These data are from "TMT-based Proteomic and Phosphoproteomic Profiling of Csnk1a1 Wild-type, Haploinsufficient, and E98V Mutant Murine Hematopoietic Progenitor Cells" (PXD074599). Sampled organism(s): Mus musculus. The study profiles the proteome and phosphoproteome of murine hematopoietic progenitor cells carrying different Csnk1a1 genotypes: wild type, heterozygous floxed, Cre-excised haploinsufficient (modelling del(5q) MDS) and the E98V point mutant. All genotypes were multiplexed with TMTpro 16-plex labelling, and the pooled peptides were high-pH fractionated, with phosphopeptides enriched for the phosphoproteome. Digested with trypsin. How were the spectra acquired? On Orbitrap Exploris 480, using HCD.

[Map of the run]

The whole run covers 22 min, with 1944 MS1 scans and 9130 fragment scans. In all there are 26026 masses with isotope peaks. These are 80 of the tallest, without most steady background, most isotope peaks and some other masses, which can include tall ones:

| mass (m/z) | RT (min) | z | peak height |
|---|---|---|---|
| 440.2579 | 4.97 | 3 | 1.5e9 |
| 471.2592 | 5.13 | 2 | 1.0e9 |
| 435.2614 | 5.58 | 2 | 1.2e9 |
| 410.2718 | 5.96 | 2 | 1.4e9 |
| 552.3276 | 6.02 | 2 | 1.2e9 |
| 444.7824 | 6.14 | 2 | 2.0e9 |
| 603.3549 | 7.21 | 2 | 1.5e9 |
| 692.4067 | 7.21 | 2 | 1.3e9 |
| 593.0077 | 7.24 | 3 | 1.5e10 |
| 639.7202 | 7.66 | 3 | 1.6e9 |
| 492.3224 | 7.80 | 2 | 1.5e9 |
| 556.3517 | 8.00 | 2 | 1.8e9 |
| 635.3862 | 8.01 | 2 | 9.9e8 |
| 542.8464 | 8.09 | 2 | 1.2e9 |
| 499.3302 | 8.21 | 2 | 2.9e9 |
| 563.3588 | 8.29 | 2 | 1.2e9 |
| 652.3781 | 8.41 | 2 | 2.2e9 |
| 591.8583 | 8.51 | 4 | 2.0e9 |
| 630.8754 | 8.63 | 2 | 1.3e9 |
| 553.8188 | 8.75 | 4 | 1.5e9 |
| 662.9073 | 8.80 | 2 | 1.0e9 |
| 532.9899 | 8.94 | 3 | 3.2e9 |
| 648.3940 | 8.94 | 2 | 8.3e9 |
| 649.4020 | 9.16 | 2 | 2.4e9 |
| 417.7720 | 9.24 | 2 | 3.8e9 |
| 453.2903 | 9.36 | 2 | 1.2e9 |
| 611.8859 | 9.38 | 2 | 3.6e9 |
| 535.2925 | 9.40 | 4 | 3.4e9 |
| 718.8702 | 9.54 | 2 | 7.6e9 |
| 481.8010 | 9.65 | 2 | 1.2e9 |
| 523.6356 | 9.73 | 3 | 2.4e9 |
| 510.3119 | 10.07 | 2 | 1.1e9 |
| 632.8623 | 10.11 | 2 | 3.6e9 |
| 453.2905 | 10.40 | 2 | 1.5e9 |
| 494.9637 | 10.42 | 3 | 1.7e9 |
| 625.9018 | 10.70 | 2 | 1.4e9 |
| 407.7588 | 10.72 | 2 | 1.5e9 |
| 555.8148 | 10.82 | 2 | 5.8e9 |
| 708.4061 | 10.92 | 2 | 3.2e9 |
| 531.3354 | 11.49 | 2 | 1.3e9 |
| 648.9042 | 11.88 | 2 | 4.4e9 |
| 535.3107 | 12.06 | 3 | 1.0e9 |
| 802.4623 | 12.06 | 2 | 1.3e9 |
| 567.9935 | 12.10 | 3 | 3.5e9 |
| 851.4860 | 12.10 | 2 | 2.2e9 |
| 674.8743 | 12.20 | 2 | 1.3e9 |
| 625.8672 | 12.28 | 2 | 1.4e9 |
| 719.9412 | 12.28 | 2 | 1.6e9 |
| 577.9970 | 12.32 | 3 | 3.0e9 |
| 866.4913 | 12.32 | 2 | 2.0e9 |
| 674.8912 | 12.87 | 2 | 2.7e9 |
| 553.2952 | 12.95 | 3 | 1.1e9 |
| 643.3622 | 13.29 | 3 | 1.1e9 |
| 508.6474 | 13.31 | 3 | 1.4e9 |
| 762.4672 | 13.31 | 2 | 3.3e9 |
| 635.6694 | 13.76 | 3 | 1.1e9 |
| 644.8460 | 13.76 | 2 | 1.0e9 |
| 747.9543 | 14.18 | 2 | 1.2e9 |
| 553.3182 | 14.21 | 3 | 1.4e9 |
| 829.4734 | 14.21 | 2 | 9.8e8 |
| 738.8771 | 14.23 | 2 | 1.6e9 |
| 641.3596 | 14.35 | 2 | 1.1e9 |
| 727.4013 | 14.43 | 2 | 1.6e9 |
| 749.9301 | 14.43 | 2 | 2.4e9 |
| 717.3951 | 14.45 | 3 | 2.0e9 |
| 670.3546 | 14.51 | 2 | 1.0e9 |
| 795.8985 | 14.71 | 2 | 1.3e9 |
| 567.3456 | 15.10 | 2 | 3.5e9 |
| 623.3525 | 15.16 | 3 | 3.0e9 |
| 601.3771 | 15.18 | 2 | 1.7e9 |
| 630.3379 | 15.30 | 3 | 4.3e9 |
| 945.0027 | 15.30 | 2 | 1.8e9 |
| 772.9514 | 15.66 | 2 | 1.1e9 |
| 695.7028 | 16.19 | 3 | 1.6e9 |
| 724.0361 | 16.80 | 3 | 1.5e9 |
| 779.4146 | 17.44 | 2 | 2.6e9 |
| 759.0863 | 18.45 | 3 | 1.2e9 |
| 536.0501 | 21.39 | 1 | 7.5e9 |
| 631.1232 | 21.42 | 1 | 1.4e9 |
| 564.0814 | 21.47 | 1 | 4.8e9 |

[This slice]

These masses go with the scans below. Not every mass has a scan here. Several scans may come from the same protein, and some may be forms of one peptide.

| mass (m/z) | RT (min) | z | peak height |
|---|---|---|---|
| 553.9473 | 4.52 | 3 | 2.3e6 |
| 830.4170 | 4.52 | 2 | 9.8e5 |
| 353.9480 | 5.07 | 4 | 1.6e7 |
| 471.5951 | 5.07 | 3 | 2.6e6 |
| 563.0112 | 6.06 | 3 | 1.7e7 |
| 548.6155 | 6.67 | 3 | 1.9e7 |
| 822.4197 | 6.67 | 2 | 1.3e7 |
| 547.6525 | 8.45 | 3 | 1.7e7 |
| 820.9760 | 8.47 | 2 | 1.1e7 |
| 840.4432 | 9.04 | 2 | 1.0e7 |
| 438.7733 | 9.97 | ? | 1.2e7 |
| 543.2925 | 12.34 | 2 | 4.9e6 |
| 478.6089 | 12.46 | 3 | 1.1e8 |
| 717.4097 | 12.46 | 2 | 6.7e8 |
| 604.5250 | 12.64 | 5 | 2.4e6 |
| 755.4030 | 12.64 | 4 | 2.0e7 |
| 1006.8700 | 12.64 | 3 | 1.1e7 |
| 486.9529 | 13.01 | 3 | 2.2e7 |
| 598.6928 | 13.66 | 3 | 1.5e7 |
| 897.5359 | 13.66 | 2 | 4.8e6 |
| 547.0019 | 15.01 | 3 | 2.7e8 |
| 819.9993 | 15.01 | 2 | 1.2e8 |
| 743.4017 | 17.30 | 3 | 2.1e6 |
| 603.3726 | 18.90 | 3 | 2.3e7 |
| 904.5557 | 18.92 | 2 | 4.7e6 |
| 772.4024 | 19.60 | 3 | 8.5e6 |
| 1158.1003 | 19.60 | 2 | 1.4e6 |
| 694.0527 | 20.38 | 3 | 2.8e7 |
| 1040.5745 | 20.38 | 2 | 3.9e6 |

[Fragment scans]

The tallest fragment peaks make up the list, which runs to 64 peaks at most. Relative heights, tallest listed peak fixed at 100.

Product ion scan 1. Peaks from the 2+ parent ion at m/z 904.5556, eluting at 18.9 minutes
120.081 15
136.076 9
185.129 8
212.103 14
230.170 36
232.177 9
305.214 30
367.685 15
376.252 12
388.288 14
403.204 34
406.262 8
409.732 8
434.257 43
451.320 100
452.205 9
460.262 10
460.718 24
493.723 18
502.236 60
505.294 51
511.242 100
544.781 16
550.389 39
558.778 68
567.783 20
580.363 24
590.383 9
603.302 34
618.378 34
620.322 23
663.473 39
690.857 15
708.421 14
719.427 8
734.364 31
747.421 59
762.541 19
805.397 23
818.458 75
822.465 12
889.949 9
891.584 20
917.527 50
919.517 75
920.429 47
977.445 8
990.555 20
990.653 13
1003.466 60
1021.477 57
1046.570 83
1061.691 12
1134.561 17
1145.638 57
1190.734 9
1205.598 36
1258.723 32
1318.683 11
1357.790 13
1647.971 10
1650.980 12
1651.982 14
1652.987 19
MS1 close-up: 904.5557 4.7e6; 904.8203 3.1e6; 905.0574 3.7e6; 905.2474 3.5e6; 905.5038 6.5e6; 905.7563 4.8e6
First choice: [+304.2071]-EALEAVEVLVK[+304.2071] (very high)
From: Cytoskeleton-associated protein 5 (Ckap5, A2AGT5)
Interpreted peaks:
185.129 → int(AL)
305.214 → tag ion
406.262 → a1
434.257 → b1
451.320 → y1
505.294 → b2
550.389 → y2
590.383 → a3
618.378 → b3
663.473 → y3
719.427 → a4
747.421 → b4
762.541 → y4
818.458 → b5
891.584 → y5
917.527 → b6
990.653 → y6
1046.570 → b7
1061.691 → y7
1145.638 → b8
1190.734 → y8
1258.723 → b9
1357.790 → b10

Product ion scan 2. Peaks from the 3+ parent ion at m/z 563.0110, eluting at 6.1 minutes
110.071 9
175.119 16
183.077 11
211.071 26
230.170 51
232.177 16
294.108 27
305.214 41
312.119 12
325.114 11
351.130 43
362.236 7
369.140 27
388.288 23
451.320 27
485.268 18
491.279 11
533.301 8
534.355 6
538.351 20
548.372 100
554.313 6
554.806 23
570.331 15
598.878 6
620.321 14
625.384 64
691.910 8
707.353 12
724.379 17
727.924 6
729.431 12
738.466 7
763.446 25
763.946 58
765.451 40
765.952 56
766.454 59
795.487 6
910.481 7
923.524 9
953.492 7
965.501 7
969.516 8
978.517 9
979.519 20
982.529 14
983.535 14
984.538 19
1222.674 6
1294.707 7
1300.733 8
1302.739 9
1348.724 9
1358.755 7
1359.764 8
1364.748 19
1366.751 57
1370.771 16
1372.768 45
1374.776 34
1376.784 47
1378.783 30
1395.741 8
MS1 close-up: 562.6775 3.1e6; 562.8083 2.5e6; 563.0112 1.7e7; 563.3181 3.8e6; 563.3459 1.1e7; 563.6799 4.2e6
First choice: [+304.2071]-GEESK[+304.2071]PK[+304.2071] (high)
From: Chromobox protein homolog 1 (Cbx1, P83917)
Interpreted peaks:
305.214 → tag ion
362.236 → b1
451.320 → y1
491.279 → b2
534.355 → y4++
548.372 → y2
570.331 → b5++
598.878 → y5++
620.321 → b3
707.353 → b4

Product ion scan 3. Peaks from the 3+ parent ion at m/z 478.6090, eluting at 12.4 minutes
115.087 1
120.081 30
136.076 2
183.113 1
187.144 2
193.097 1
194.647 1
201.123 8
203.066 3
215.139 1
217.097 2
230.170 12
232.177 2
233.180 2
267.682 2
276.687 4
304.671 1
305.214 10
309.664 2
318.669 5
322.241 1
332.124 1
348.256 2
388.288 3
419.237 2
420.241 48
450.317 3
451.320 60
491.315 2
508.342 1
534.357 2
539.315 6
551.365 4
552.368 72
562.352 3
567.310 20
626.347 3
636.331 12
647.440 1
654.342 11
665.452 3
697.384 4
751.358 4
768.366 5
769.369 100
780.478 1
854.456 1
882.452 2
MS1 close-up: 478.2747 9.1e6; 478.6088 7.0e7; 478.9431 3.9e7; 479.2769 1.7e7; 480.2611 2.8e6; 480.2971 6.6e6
First choice: [+304.2071]-DFSDITK[+304.2071] (very high)
From: Nucleolar RNA helicase 2 (Ddx21, Q9JIK5)
Interpreted peaks:
120.081 → immonium F
187.144 → int(IT-CO)
203.066 → int(SD)
215.139 → int(IT)
267.682 → y2-H2O++
276.687 → y2++
305.214 → tag ion
420.241 → b1
451.320 → y1
534.357 → y2-H2O
539.315 → a2
552.368 → y2
567.310 → b2
626.347 → a3
636.331 → b3-H2O
647.440 → y3-H2O
654.342 → b3
665.452 → y3
751.358 → b4-H2O
769.369 → b4
780.478 → y4
854.456 → a5
882.452 → b5

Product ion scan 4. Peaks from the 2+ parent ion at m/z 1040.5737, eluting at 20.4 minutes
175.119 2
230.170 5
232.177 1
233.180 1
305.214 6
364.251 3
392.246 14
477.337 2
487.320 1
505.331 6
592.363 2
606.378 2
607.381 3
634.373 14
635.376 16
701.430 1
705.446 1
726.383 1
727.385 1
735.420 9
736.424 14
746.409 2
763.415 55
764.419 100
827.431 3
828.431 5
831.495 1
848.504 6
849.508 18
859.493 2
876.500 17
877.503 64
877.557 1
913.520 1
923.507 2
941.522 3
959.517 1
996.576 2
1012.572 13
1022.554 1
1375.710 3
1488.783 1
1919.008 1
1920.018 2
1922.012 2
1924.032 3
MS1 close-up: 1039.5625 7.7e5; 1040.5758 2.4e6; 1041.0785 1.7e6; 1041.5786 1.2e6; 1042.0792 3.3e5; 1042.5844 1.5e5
First choice: [+304.2071]-SSLISSLEEEVSILNR (moderate); alternatively [+304.2071]-SLSISSLEEEVSILNR (very low)
The peaks leave doubt about the order of one residue pair.
From: Nuclear mitotic apparatus protein 1 (Numa1, E9Q7G0), if the peptide is right
Interpreted peaks (first sequence):
175.119 → y1
305.214 → tag ion
364.251 → a1
392.246 → b1
592.363 → b3
701.430 → y6
705.446 → b4
959.517 → y8
1375.710 → y12
1488.783 → y13

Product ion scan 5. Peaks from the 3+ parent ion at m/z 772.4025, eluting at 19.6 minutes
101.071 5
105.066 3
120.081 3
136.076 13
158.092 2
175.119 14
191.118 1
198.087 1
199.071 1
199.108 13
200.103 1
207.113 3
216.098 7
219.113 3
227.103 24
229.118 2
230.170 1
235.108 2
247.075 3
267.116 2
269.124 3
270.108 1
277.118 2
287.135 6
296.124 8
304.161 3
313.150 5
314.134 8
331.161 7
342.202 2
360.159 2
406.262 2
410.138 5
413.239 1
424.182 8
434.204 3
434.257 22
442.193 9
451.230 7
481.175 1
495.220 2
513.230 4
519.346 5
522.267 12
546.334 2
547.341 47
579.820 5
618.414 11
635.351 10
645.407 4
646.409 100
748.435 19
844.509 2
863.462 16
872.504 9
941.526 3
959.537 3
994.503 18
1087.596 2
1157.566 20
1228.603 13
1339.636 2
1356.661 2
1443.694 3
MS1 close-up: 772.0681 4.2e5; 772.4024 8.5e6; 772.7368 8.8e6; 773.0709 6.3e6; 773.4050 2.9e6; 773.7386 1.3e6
First choice: [+304.2071]-ELVPESQAYMDLLAFER (very high)
From: SWI/SNF-related matrix-associated actin-dependent regulator of chromatin subfamily D member 1 (Smarcd1, Q61466) (or a close relative)
Interpreted peaks:
101.071 → immonium Q
120.081 → immonium F
136.076 → immonium Y
158.092 → y1-NH3
175.119 → y1
191.118 → int(AF-CO)
198.087 → int(SQ-H2O)
199.108 → int(PE-CO)
200.103 → int(QA)
207.113 → int(AY-CO)
216.098 → int(SQ)
219.113 → int(AF)
227.103 → int(PE)
229.118 → int(DL)
235.108 → int(AY)
247.075 → int(MD)
277.118 → int(FE)
287.135 → y2-NH3
296.124 → int(PES-H2O)
304.161 → y2
314.134 → int(PES)
342.202 → int(DLL)
360.159 → int(MDL)
406.262 → a1
410.138 → int(YMD)
413.239 → int(DLLA)
434.204 → y3-NH3
434.257 → b1
442.193 → int(PESQ)
451.230 → y3
481.175 → int(AYMD)
513.230 → int(PESQA)
519.346 → a2
522.267 → y4
547.341 → b2
618.414 → a3
635.351 → y5
646.409 → b3
748.435 → y6
844.509 → a5
863.462 → y7
872.504 → b5
941.526 → b6-H2O
959.537 → b6
994.503 → y8
1087.596 → b7
1157.566 → y9
1228.603 → y10
1339.636 → y11-NH3
1356.661 → y11
1443.694 → y12

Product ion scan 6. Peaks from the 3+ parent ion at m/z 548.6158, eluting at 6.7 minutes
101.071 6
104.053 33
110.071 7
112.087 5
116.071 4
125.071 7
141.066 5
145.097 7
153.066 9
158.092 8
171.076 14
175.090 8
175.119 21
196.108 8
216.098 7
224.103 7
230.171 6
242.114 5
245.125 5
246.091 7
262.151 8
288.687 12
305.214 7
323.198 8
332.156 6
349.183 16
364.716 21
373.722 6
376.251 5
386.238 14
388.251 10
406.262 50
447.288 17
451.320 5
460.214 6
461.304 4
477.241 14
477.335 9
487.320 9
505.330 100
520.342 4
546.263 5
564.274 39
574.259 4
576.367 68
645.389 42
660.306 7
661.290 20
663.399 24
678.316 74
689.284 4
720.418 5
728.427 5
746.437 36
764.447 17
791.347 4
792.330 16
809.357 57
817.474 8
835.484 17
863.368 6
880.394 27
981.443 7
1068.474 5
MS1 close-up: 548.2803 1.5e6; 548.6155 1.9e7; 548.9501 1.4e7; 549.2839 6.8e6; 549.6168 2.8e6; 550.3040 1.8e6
First choice: [+304.2071]-TVASTAMNSQSSR (very high)
From: Chromosome-associated kinesin KIF4 (Kif4, P33174)
Interpreted peaks:
101.071 → immonium Q
104.053 → immonium M
112.087 → immonium R-NH3
158.092 → y1-NH3
175.119 → y1
216.098 → int(SQ)
245.125 → y2-NH3
246.091 → int(MN)
262.151 → y2
305.214 → tag ion
332.156 → y3-NH3
349.183 → y3
406.262 → b1
460.214 → y4-NH3
477.241 → y4
477.335 → a2
487.320 → b2-H2O
505.330 → b2
546.263 → y5-H2O
564.274 → y5
576.367 → b3
645.389 → b4-H2O
660.306 → y6-H2O
661.290 → y6-NH3
663.399 → b4
678.316 → y6
746.437 → b5-H2O
764.447 → b5
791.347 → y7-H2O
792.330 → y7-NH3
809.357 → y7
817.474 → b6-H2O
835.484 → b6
863.368 → y8-NH3
880.394 → y8
981.443 → y9
1068.474 → y10

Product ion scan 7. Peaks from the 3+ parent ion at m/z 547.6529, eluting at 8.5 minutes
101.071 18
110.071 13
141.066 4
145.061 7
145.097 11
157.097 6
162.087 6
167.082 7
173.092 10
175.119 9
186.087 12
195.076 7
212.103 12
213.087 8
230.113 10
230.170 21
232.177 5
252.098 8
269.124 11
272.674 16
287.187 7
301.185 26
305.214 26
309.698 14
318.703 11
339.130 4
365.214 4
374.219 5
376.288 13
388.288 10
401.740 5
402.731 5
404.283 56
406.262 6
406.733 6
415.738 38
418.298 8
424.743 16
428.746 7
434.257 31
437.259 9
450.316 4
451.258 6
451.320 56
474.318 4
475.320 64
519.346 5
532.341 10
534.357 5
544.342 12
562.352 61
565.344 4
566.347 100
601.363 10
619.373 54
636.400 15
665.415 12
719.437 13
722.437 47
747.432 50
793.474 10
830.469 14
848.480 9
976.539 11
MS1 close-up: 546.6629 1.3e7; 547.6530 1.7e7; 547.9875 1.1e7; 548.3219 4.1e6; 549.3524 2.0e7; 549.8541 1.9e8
First choice: [+304.2071]-VASGQTAGVDK[+304.2071] (very high)
From: Echinoderm microtubule-associated protein-like 3 (Eml3, Q8VC03)
Interpreted peaks:
101.071 → immonium Q
145.061 → int(SG)
145.097 → int(TA-CO)
157.097 → int(GV)
173.092 → int(TA)
186.087 → int(GQ)
212.103 → int(QT-H2O)
230.113 → int(QT)
305.214 → tag ion
376.288 → a1
404.283 → b1
451.320 → y1
475.320 → b2
534.357 → a3
544.342 → b3-H2O
562.352 → b3
566.347 → y2
601.363 → b4-H2O
619.373 → b4
665.415 → y3
719.437 → a5
722.437 → y4
747.432 → b5
793.474 → y5
830.469 → b6-H2O
848.480 → b6
976.539 → b8

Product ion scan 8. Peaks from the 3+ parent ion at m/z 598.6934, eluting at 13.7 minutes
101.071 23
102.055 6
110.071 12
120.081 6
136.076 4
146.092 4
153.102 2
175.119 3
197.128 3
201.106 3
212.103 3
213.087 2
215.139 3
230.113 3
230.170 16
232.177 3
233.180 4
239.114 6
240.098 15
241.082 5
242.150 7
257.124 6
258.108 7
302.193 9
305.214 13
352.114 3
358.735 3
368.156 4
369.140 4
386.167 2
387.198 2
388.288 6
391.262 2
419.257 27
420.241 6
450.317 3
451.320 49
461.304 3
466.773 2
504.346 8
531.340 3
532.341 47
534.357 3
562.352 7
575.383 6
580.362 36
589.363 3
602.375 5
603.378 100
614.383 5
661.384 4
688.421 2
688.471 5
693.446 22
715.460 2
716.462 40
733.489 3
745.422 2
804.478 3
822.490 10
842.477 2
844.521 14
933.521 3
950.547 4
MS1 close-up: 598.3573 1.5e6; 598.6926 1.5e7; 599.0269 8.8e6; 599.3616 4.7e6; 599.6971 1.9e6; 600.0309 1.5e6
First choice: [+304.2071]-NIAIQQELEK[+304.2071] (very high)
From: STAM-binding protein (Stambp, Q9CQ26)
Interpreted peaks:
101.071 → immonium Q
102.055 → immonium E
230.113 → int(QE-CO)
240.098 → int(QE-H2O)
242.150 → int(IQ)
257.124 → int(QQ)
258.108 → int(QE)
305.214 → tag ion
368.156 → int(QQE-H2O)
386.167 → int(QQE)
391.262 → a1
419.257 → b1
451.320 → y1
466.773 → y5-H2O++
504.346 → a2
532.341 → b2
562.352 → y2-H2O
575.383 → a3
580.362 → y2
603.378 → b3
688.471 → a4
693.446 → y3
716.462 → b4
804.478 → y4-H2O
822.490 → y4
844.521 → b5
933.521 → y5-NH3
950.547 → y5

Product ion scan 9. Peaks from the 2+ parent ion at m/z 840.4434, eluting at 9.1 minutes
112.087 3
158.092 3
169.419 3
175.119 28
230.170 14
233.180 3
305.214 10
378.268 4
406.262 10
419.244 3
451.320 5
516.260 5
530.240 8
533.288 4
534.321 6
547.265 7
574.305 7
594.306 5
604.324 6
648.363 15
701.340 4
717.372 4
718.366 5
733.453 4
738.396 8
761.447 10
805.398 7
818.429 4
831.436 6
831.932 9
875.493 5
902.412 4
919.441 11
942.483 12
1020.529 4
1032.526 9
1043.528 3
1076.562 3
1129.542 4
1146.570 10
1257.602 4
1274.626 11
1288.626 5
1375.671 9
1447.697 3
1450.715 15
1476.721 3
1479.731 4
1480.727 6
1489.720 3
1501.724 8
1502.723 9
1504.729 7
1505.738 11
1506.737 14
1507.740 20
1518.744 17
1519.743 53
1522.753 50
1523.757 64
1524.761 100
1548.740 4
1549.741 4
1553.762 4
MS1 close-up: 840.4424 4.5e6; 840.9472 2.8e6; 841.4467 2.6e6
First choice: [+304.2071]-TQNINSNANMLR (very high)
From: Cytoskeleton-associated protein 5 (Ckap5, A2AGT5)
Interpreted peaks:
112.087 → immonium R-NH3
158.092 → y1-NH3
175.119 → y1
305.214 → tag ion
378.268 → a1
406.262 → b1
419.244 → y3
516.260 → y4-NH3
533.288 → y4
534.321 → b2
604.324 → y5
648.363 → b3
701.340 → y6-NH3
718.366 → y6
733.453 → a4
761.447 → b4
805.398 → y7
831.436 → precursor-H2O++
831.932 → precursor-NH3++
875.493 → b5
902.412 → y8-NH3
919.441 → y8
1032.526 → y9
1076.562 → b7
1129.542 → y10-NH3
1146.570 → y10
1257.602 → y11-NH3
1274.626 → y11
1375.671 → b10-NH3

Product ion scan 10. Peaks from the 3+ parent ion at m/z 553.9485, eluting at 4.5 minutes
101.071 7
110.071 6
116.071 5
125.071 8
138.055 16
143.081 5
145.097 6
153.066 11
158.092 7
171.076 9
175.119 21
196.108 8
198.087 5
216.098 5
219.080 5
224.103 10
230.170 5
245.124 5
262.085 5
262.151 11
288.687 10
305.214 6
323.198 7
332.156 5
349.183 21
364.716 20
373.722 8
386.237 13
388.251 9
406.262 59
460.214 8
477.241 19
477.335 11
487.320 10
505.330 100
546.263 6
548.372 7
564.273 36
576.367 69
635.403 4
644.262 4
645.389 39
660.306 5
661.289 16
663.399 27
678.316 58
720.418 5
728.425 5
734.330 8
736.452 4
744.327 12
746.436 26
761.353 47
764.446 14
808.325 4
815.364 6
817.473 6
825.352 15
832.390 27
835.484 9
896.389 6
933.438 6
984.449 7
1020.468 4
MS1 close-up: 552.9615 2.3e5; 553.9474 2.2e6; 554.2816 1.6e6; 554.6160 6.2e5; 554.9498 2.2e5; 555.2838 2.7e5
Relative to scan 6, this peptide measures about 16.00 Da heavier. The peaks in common include scan 6's b5, b6, y1, y2, y3, y4, y5 and y6. Shifted by that mass: that scan's y7 to 825.352, y8 to 896.389.
First choice: [+304.2071]-TVASTAM[+15.9949]NSQSSR (very high)
From: Chromosome-associated kinesin KIF4 (Kif4, P33174)
Interpreted peaks:
101.071 → immonium Q
158.092 → y1-NH3
175.119 → y1
198.087 → int(SQ-H2O)
216.098 → int(SQ)
219.080 → int(AM[+15.9949])
245.124 → y2-NH3
262.085 → int(M[+15.9949]N)
262.151 → y2
305.214 → tag ion
332.156 → y3-NH3
349.183 → y3
406.262 → b1
460.214 → y4-NH3
477.241 → y4
477.335 → a2
487.320 → b2-H2O
505.330 → b2
546.263 → y5-H2O
548.372 → a3
564.273 → y5
576.367 → b3
635.403 → a4
645.389 → b4-H2O
660.306 → y6-H2O
661.289 → y6-NH3
663.399 → b4
678.316 → y6
736.452 → a5
746.436 → b5-H2O
761.353 → y7-CH4SO
764.446 → b5
808.325 → y7-NH3
817.473 → b6-H2O
825.352 → y7
832.390 → y8-CH4SO
835.484 → b6
896.389 → y8
933.438 → y9-CH4SO
1020.468 → y10-CH4SO

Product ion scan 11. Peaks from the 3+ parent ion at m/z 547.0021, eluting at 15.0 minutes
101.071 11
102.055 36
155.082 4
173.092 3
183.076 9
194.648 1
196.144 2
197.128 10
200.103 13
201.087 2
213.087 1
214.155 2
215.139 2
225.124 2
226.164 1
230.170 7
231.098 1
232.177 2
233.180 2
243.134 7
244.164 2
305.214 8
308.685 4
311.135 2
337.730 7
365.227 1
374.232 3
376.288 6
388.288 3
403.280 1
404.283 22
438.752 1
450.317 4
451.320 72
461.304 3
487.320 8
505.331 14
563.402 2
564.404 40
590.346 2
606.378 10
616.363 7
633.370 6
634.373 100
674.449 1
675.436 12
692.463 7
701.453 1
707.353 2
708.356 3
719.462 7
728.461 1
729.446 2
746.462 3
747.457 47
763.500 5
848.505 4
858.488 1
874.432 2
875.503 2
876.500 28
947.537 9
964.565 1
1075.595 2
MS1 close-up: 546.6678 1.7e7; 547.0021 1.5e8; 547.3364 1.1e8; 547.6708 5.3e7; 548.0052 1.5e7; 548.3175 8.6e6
First choice: [+304.2071]-VTELEAQLK[+304.2071] (very high)
From: Nuclear mitotic apparatus protein 1 (Numa1, E9Q7G0)
Interpreted peaks:
101.071 → immonium Q
102.055 → immonium E
173.092 → int(EA-CO)
183.076 → int(EA-H2O)
200.103 → int(AQ)
201.087 → int(EA)
213.087 → int(TE-H2O)
215.139 → int(EL-CO)
225.124 → int(EL-H2O)
226.164 → y1++
231.098 → int(TE)
243.134 → int(EL)
305.214 → tag ion
376.288 → a1
404.283 → b1
451.320 → y1
487.320 → b2-H2O
505.331 → b2
564.404 → y2
606.378 → a3
616.363 → b3-H2O
634.373 → b3
674.449 → y3-H2O
675.436 → y3-NH3
692.463 → y3
719.462 → a4
729.446 → b4-H2O
747.457 → b4
763.500 → y4
848.505 → a5
858.488 → b5-H2O
876.500 → b5
947.537 → b6
1075.595 → b7

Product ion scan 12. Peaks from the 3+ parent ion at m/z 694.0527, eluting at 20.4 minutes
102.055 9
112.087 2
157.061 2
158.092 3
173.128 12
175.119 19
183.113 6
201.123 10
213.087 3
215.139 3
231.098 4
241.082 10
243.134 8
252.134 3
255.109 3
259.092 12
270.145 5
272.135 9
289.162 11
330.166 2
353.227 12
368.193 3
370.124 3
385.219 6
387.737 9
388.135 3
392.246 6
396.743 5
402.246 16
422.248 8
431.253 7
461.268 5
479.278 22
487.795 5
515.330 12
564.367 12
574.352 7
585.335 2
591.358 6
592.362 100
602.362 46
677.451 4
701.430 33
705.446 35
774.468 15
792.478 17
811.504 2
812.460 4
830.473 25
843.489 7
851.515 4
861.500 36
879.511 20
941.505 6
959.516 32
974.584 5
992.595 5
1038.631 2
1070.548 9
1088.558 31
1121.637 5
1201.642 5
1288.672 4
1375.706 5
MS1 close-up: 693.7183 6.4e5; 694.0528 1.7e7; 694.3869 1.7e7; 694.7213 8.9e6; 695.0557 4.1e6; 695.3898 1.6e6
First choice: [+304.2071]-SSLISSLEEEVSILNR (very high)
From: Nuclear mitotic apparatus protein 1 (Numa1, E9Q7G0)
Interpreted peaks:
102.055 → immonium E
112.087 → immonium R-NH3
158.092 → y1-NH3
173.128 → int(SL-CO)
175.119 → y1
183.113 → int(SL-H2O)
201.123 → int(SL)
215.139 → int(LE-CO)
231.098 → int(EE-CO)
241.082 → int(EE-H2O)
243.134 → int(LE)
259.092 → int(EE)
272.135 → y2-NH3
289.162 → y2
330.166 → int(SLE)
370.124 → int(EEE-H2O)
385.219 → y3-NH3
388.135 → int(EEE)
392.246 → b1
402.246 → y3
461.268 → b2-H2O
479.278 → b2
515.330 → y4
564.367 → a3
574.352 → b3-H2O
585.335 → y5-NH3
592.362 → b3
602.362 → y5
677.451 → a4
701.430 → y6
705.446 → b4
774.468 → b5-H2O
792.478 → b5
812.460 → y7-H2O
830.473 → y7
851.515 → a6
861.500 → b6-H2O
879.511 → b6
941.505 → y8-H2O
959.516 → y8
974.584 → b7-H2O
992.595 → b7
1070.548 → y9-H2O
1088.558 → y9
1121.637 → b8
1201.642 → y10
1288.672 → y11
1375.706 → y12

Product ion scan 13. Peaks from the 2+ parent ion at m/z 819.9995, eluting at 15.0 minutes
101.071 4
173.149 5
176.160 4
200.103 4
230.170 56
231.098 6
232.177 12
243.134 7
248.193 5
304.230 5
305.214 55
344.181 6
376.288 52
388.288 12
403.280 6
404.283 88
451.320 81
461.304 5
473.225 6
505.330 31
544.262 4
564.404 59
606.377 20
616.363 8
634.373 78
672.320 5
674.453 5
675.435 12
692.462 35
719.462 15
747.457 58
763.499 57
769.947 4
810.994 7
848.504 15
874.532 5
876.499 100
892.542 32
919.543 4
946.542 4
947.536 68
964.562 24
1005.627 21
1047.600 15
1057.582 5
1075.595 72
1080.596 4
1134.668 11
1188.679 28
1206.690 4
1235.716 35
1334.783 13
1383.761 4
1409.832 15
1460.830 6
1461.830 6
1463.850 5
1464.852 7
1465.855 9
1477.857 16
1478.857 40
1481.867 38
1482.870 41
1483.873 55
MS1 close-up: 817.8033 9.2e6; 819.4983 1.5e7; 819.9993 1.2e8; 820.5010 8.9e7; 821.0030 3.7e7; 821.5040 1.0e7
Same neutral mass as scan 11, in a different charge state and at about the same time. The peaks in common include that scan's b4, b5, b6, b7, y1, y2, y3 and y4.
First choice: [+304.2071]-VTELEAQLK[+304.2071] (very high)
From: Nuclear mitotic apparatus protein 1 (Numa1, E9Q7G0)
Interpreted peaks:
101.071 → immonium Q
200.103 → int(AQ)
231.098 → int(TE)
243.134 → int(EL)
305.214 → tag ion
344.181 → int(TEL)
376.288 → a1
404.283 → b1
451.320 → y1
473.225 → int(TELE)
505.330 → b2
564.404 → y2
606.377 → a3
616.363 → b3-H2O
634.373 → b3
674.453 → y3-H2O
675.435 → y3-NH3
692.462 → y3
719.462 → a4
747.457 → b4
763.499 → y4
810.994 → precursor-H2O++
848.504 → a5
874.532 → y5-H2O
876.499 → b5
892.542 → y5
919.543 → a6
947.536 → b6
1005.627 → y6
1047.600 → a7
1057.582 → b7-H2O
1075.595 → b7
1134.668 → y7
1188.679 → b8
1235.716 → y8

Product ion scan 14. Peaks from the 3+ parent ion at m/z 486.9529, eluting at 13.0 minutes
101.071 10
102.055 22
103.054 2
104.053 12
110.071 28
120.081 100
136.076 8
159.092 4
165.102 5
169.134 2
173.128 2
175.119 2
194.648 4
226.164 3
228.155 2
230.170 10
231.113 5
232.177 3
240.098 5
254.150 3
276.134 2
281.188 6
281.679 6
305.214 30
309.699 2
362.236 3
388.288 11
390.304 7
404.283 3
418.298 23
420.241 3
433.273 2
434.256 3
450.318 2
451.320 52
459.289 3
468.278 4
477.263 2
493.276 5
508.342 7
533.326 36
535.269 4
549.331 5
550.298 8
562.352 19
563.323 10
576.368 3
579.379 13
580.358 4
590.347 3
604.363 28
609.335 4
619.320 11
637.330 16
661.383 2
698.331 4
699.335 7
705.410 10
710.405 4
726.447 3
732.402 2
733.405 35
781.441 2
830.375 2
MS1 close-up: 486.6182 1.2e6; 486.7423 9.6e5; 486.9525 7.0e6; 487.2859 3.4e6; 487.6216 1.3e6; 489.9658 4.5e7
First choice: [+304.2071]-IDAEFQK[+304.2071] (high); alternatively [+304.2071]-LDAEFQK[+304.2071] (very low)
Leucine and isoleucine cannot be told apart here.
From: Cytoskeleton-associated protein 5 (Ckap5, A2AGT5) (or a close relative)
Interpreted peaks (first sequence):
101.071 → immonium Q
102.055 → immonium E
120.081 → immonium F
226.164 → y1++
276.134 → int(FQ)
281.679 → y2-NH3++
305.214 → tag ion
390.304 → a1
418.298 → b1
451.320 → y1
533.326 → b2
562.352 → y2-NH3
576.368 → a3
579.379 → y2
604.363 → b3
705.410 → a4
726.447 → y3
733.405 → b4

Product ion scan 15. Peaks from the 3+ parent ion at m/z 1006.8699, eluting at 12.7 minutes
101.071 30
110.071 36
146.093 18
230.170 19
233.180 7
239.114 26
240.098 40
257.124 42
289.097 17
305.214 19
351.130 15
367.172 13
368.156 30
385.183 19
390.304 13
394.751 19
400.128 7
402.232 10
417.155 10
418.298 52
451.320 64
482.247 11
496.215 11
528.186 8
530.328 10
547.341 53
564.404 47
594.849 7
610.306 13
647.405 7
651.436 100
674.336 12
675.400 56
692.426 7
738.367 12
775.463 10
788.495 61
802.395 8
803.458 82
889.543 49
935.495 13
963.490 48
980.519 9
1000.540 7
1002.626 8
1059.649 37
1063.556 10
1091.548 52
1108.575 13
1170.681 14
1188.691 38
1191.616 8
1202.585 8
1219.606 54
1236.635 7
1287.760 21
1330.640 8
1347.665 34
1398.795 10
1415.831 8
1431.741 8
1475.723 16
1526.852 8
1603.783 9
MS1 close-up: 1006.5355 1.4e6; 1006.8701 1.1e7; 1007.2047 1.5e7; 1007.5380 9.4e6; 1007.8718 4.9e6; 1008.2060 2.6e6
First choice: [+304.2071]-LEQQC[+57.0215]QQQQQQVEGLTHSLK[+304.2071] (very high)
From: Nuclear mitotic apparatus protein 1 (Numa1, E9Q7G0)
Interpreted peaks:
101.071 → immonium Q
110.071 → immonium H
239.114 → int(TH)
257.124 → int(QQ)
289.097 → int(QC[+57.0215])
305.214 → tag ion
385.183 → int(QQQ)
390.304 → a1
394.751 → y4++
417.155 → int(QQC[+57.0215])
418.298 → b1
451.320 → y1
530.328 → y7++
547.341 → b2
564.404 → y2
594.849 → y8++
647.405 → a3
651.436 → y3
675.400 → b3
775.463 → a4
788.495 → y4
803.458 → b4
889.543 → y5
935.495 → a5
963.490 → b5
1002.626 → y6
1059.649 → y7
1063.556 → a6
1091.548 → b6
1108.575 → y16++
1170.681 → y8-H2O
1188.691 → y8
1191.616 → a7
1202.585 → b7-NH3
1219.606 → b7
1236.635 → y18++
1287.760 → y9
1330.640 → b8-NH3
1347.665 → b8
1398.795 → y10-NH3
1475.723 → b9
1526.852 → y11-NH3
1603.783 → b10

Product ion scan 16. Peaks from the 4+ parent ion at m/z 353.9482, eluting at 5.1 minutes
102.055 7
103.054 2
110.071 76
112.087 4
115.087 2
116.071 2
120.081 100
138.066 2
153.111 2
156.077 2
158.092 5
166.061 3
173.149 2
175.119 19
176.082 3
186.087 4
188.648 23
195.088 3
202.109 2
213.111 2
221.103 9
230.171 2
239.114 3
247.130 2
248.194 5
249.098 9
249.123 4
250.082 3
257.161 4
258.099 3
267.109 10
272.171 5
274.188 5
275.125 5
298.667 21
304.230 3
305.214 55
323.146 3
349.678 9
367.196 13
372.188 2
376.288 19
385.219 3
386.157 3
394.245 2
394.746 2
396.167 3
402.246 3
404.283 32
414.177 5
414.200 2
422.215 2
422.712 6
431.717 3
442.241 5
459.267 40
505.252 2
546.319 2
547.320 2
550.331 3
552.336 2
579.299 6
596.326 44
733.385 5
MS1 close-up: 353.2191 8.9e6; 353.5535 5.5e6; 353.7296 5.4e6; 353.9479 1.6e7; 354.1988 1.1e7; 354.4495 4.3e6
First choice: [+304.2071]-VFEHHGQVR (very high)
From: General transcription factor IIH subunit 2 (Gtf2h2, Q9JIB4)
Interpreted peaks:
102.055 → immonium E
110.071 → immonium H
112.087 → immonium R-NH3
120.081 → immonium F
158.092 → y1-NH3
175.119 → y1
186.087 → int(GQ)
195.088 → int(HG)
239.114 → int(EH-CO)
247.130 → int(HH-CO)
249.098 → int(EH-H2O)
257.161 → y2-NH3
267.109 → int(EH)
274.188 → y2
275.125 → int(HH)
298.667 → y5++
305.214 → tag ion
323.146 → int(HGQ)
367.196 → y6++
376.288 → a1
385.219 → y3-NH3
396.167 → int(FEH-H2O)
402.246 → y3
404.283 → b1
414.177 → int(FEH)
422.215 → int(HGQV)
422.712 → y7-H2O++
431.717 → y7++
442.241 → y4-NH3
459.267 → y4
505.252 → y8++
579.299 → y5-NH3
596.326 → y5
733.385 → y6

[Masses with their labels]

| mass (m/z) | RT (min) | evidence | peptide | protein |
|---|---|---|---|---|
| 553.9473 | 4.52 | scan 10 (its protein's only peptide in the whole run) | [+304.2071]-TVASTAM[+15.9949]NSQSSR | Kif4 (rests on one peptide) |
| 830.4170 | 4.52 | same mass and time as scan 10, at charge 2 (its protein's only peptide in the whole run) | [+304.2071]-TVASTAM[+15.9949]NSQSSR | Kif4 (rests on one peptide) |
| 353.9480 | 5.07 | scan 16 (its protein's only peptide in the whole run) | [+304.2071]-VFEHHGQVR | Gtf2h2 (rests on one peptide) |
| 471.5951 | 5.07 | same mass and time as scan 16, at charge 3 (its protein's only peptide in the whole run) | [+304.2071]-VFEHHGQVR | Gtf2h2 (rests on one peptide) |
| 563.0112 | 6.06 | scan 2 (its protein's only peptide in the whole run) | [+304.2071]-GEESK[+304.2071]PK[+304.2071] | Cbx1 (rests on one peptide) |
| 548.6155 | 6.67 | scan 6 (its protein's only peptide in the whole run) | [+304.2071]-TVASTAMNSQSSR | Kif4 (rests on one peptide) |
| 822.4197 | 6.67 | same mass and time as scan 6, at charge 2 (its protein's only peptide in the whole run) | [+304.2071]-TVASTAMNSQSSR | Kif4 (rests on one peptide) |
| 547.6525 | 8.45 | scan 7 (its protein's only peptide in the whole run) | [+304.2071]-VASGQTAGVDK[+304.2071] | Eml3 (rests on one peptide) |
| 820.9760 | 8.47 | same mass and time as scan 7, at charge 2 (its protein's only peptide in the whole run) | [+304.2071]-VASGQTAGVDK[+304.2071] | Eml3 (rests on one peptide) |
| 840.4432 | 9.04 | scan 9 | [+304.2071]-TQNINSNANMLR | Ckap5 |
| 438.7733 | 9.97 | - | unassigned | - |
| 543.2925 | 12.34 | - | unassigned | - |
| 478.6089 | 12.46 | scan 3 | [+304.2071]-DFSDITK[+304.2071] | Ddx21 |
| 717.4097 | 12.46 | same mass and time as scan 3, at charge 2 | [+304.2071]-DFSDITK[+304.2071] | Ddx21 |
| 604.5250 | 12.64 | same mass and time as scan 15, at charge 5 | [+304.2071]-LEQQC[+57.0215]QQQQQQVEGLTHSLK[+304.2071] | Numa1 |
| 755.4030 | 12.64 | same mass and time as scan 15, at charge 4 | [+304.2071]-LEQQC[+57.0215]QQQQQQVEGLTHSLK[+304.2071] | Numa1 |
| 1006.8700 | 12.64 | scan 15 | [+304.2071]-LEQQC[+57.0215]QQQQQQVEGLTHSLK[+304.2071] | Numa1 |
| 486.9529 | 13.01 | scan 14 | [+304.2071]-IDAEFQK[+304.2071] | Ckap5 (or a close relative) |
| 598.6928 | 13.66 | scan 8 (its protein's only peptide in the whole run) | [+304.2071]-NIAIQQELEK[+304.2071] | Stambp (rests on one peptide) |
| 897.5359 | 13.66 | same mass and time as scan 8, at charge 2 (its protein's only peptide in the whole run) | [+304.2071]-NIAIQQELEK[+304.2071] | Stambp (rests on one peptide) |
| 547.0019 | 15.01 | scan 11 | [+304.2071]-VTELEAQLK[+304.2071] | Numa1 |
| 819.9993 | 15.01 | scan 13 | [+304.2071]-VTELEAQLK[+304.2071] | Numa1 |
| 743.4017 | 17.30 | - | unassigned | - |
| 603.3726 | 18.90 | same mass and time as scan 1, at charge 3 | [+304.2071]-EALEAVEVLVK[+304.2071] | Ckap5 |
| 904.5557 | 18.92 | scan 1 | [+304.2071]-EALEAVEVLVK[+304.2071] | Ckap5 |
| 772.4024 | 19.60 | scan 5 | [+304.2071]-ELVPESQAYMDLLAFER | Smarcd1 (or a close relative) |
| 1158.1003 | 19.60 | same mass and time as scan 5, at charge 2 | [+304.2071]-ELVPESQAYMDLLAFER | Smarcd1 (or a close relative) |
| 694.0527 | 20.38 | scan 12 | [+304.2071]-SSLISSLEEEVSILNR | Numa1 |
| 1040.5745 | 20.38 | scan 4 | [+304.2071]-SSLISSLEEEVSILNR (uncertain) | Numa1, if the peptide is right |

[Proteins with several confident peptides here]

- Scans 1, 9 and 14: 3 peptides of Cytoskeleton-associated protein 5 (Ckap5, A2AGT5). These scans cover residues 298-308, 805-811 and 1442-1453 of its 2032 residues. 1 of the peptides could also come from a close relative.
- Scans 11, 12, 13 and 15: 3 peptides of Nuclear mitotic apparatus protein 1 (Numa1, E9Q7G0). These scans cover residues 667-675, 1128-1147 and 1220-1235 of its 2094 residues. Scan 4 may belong here too.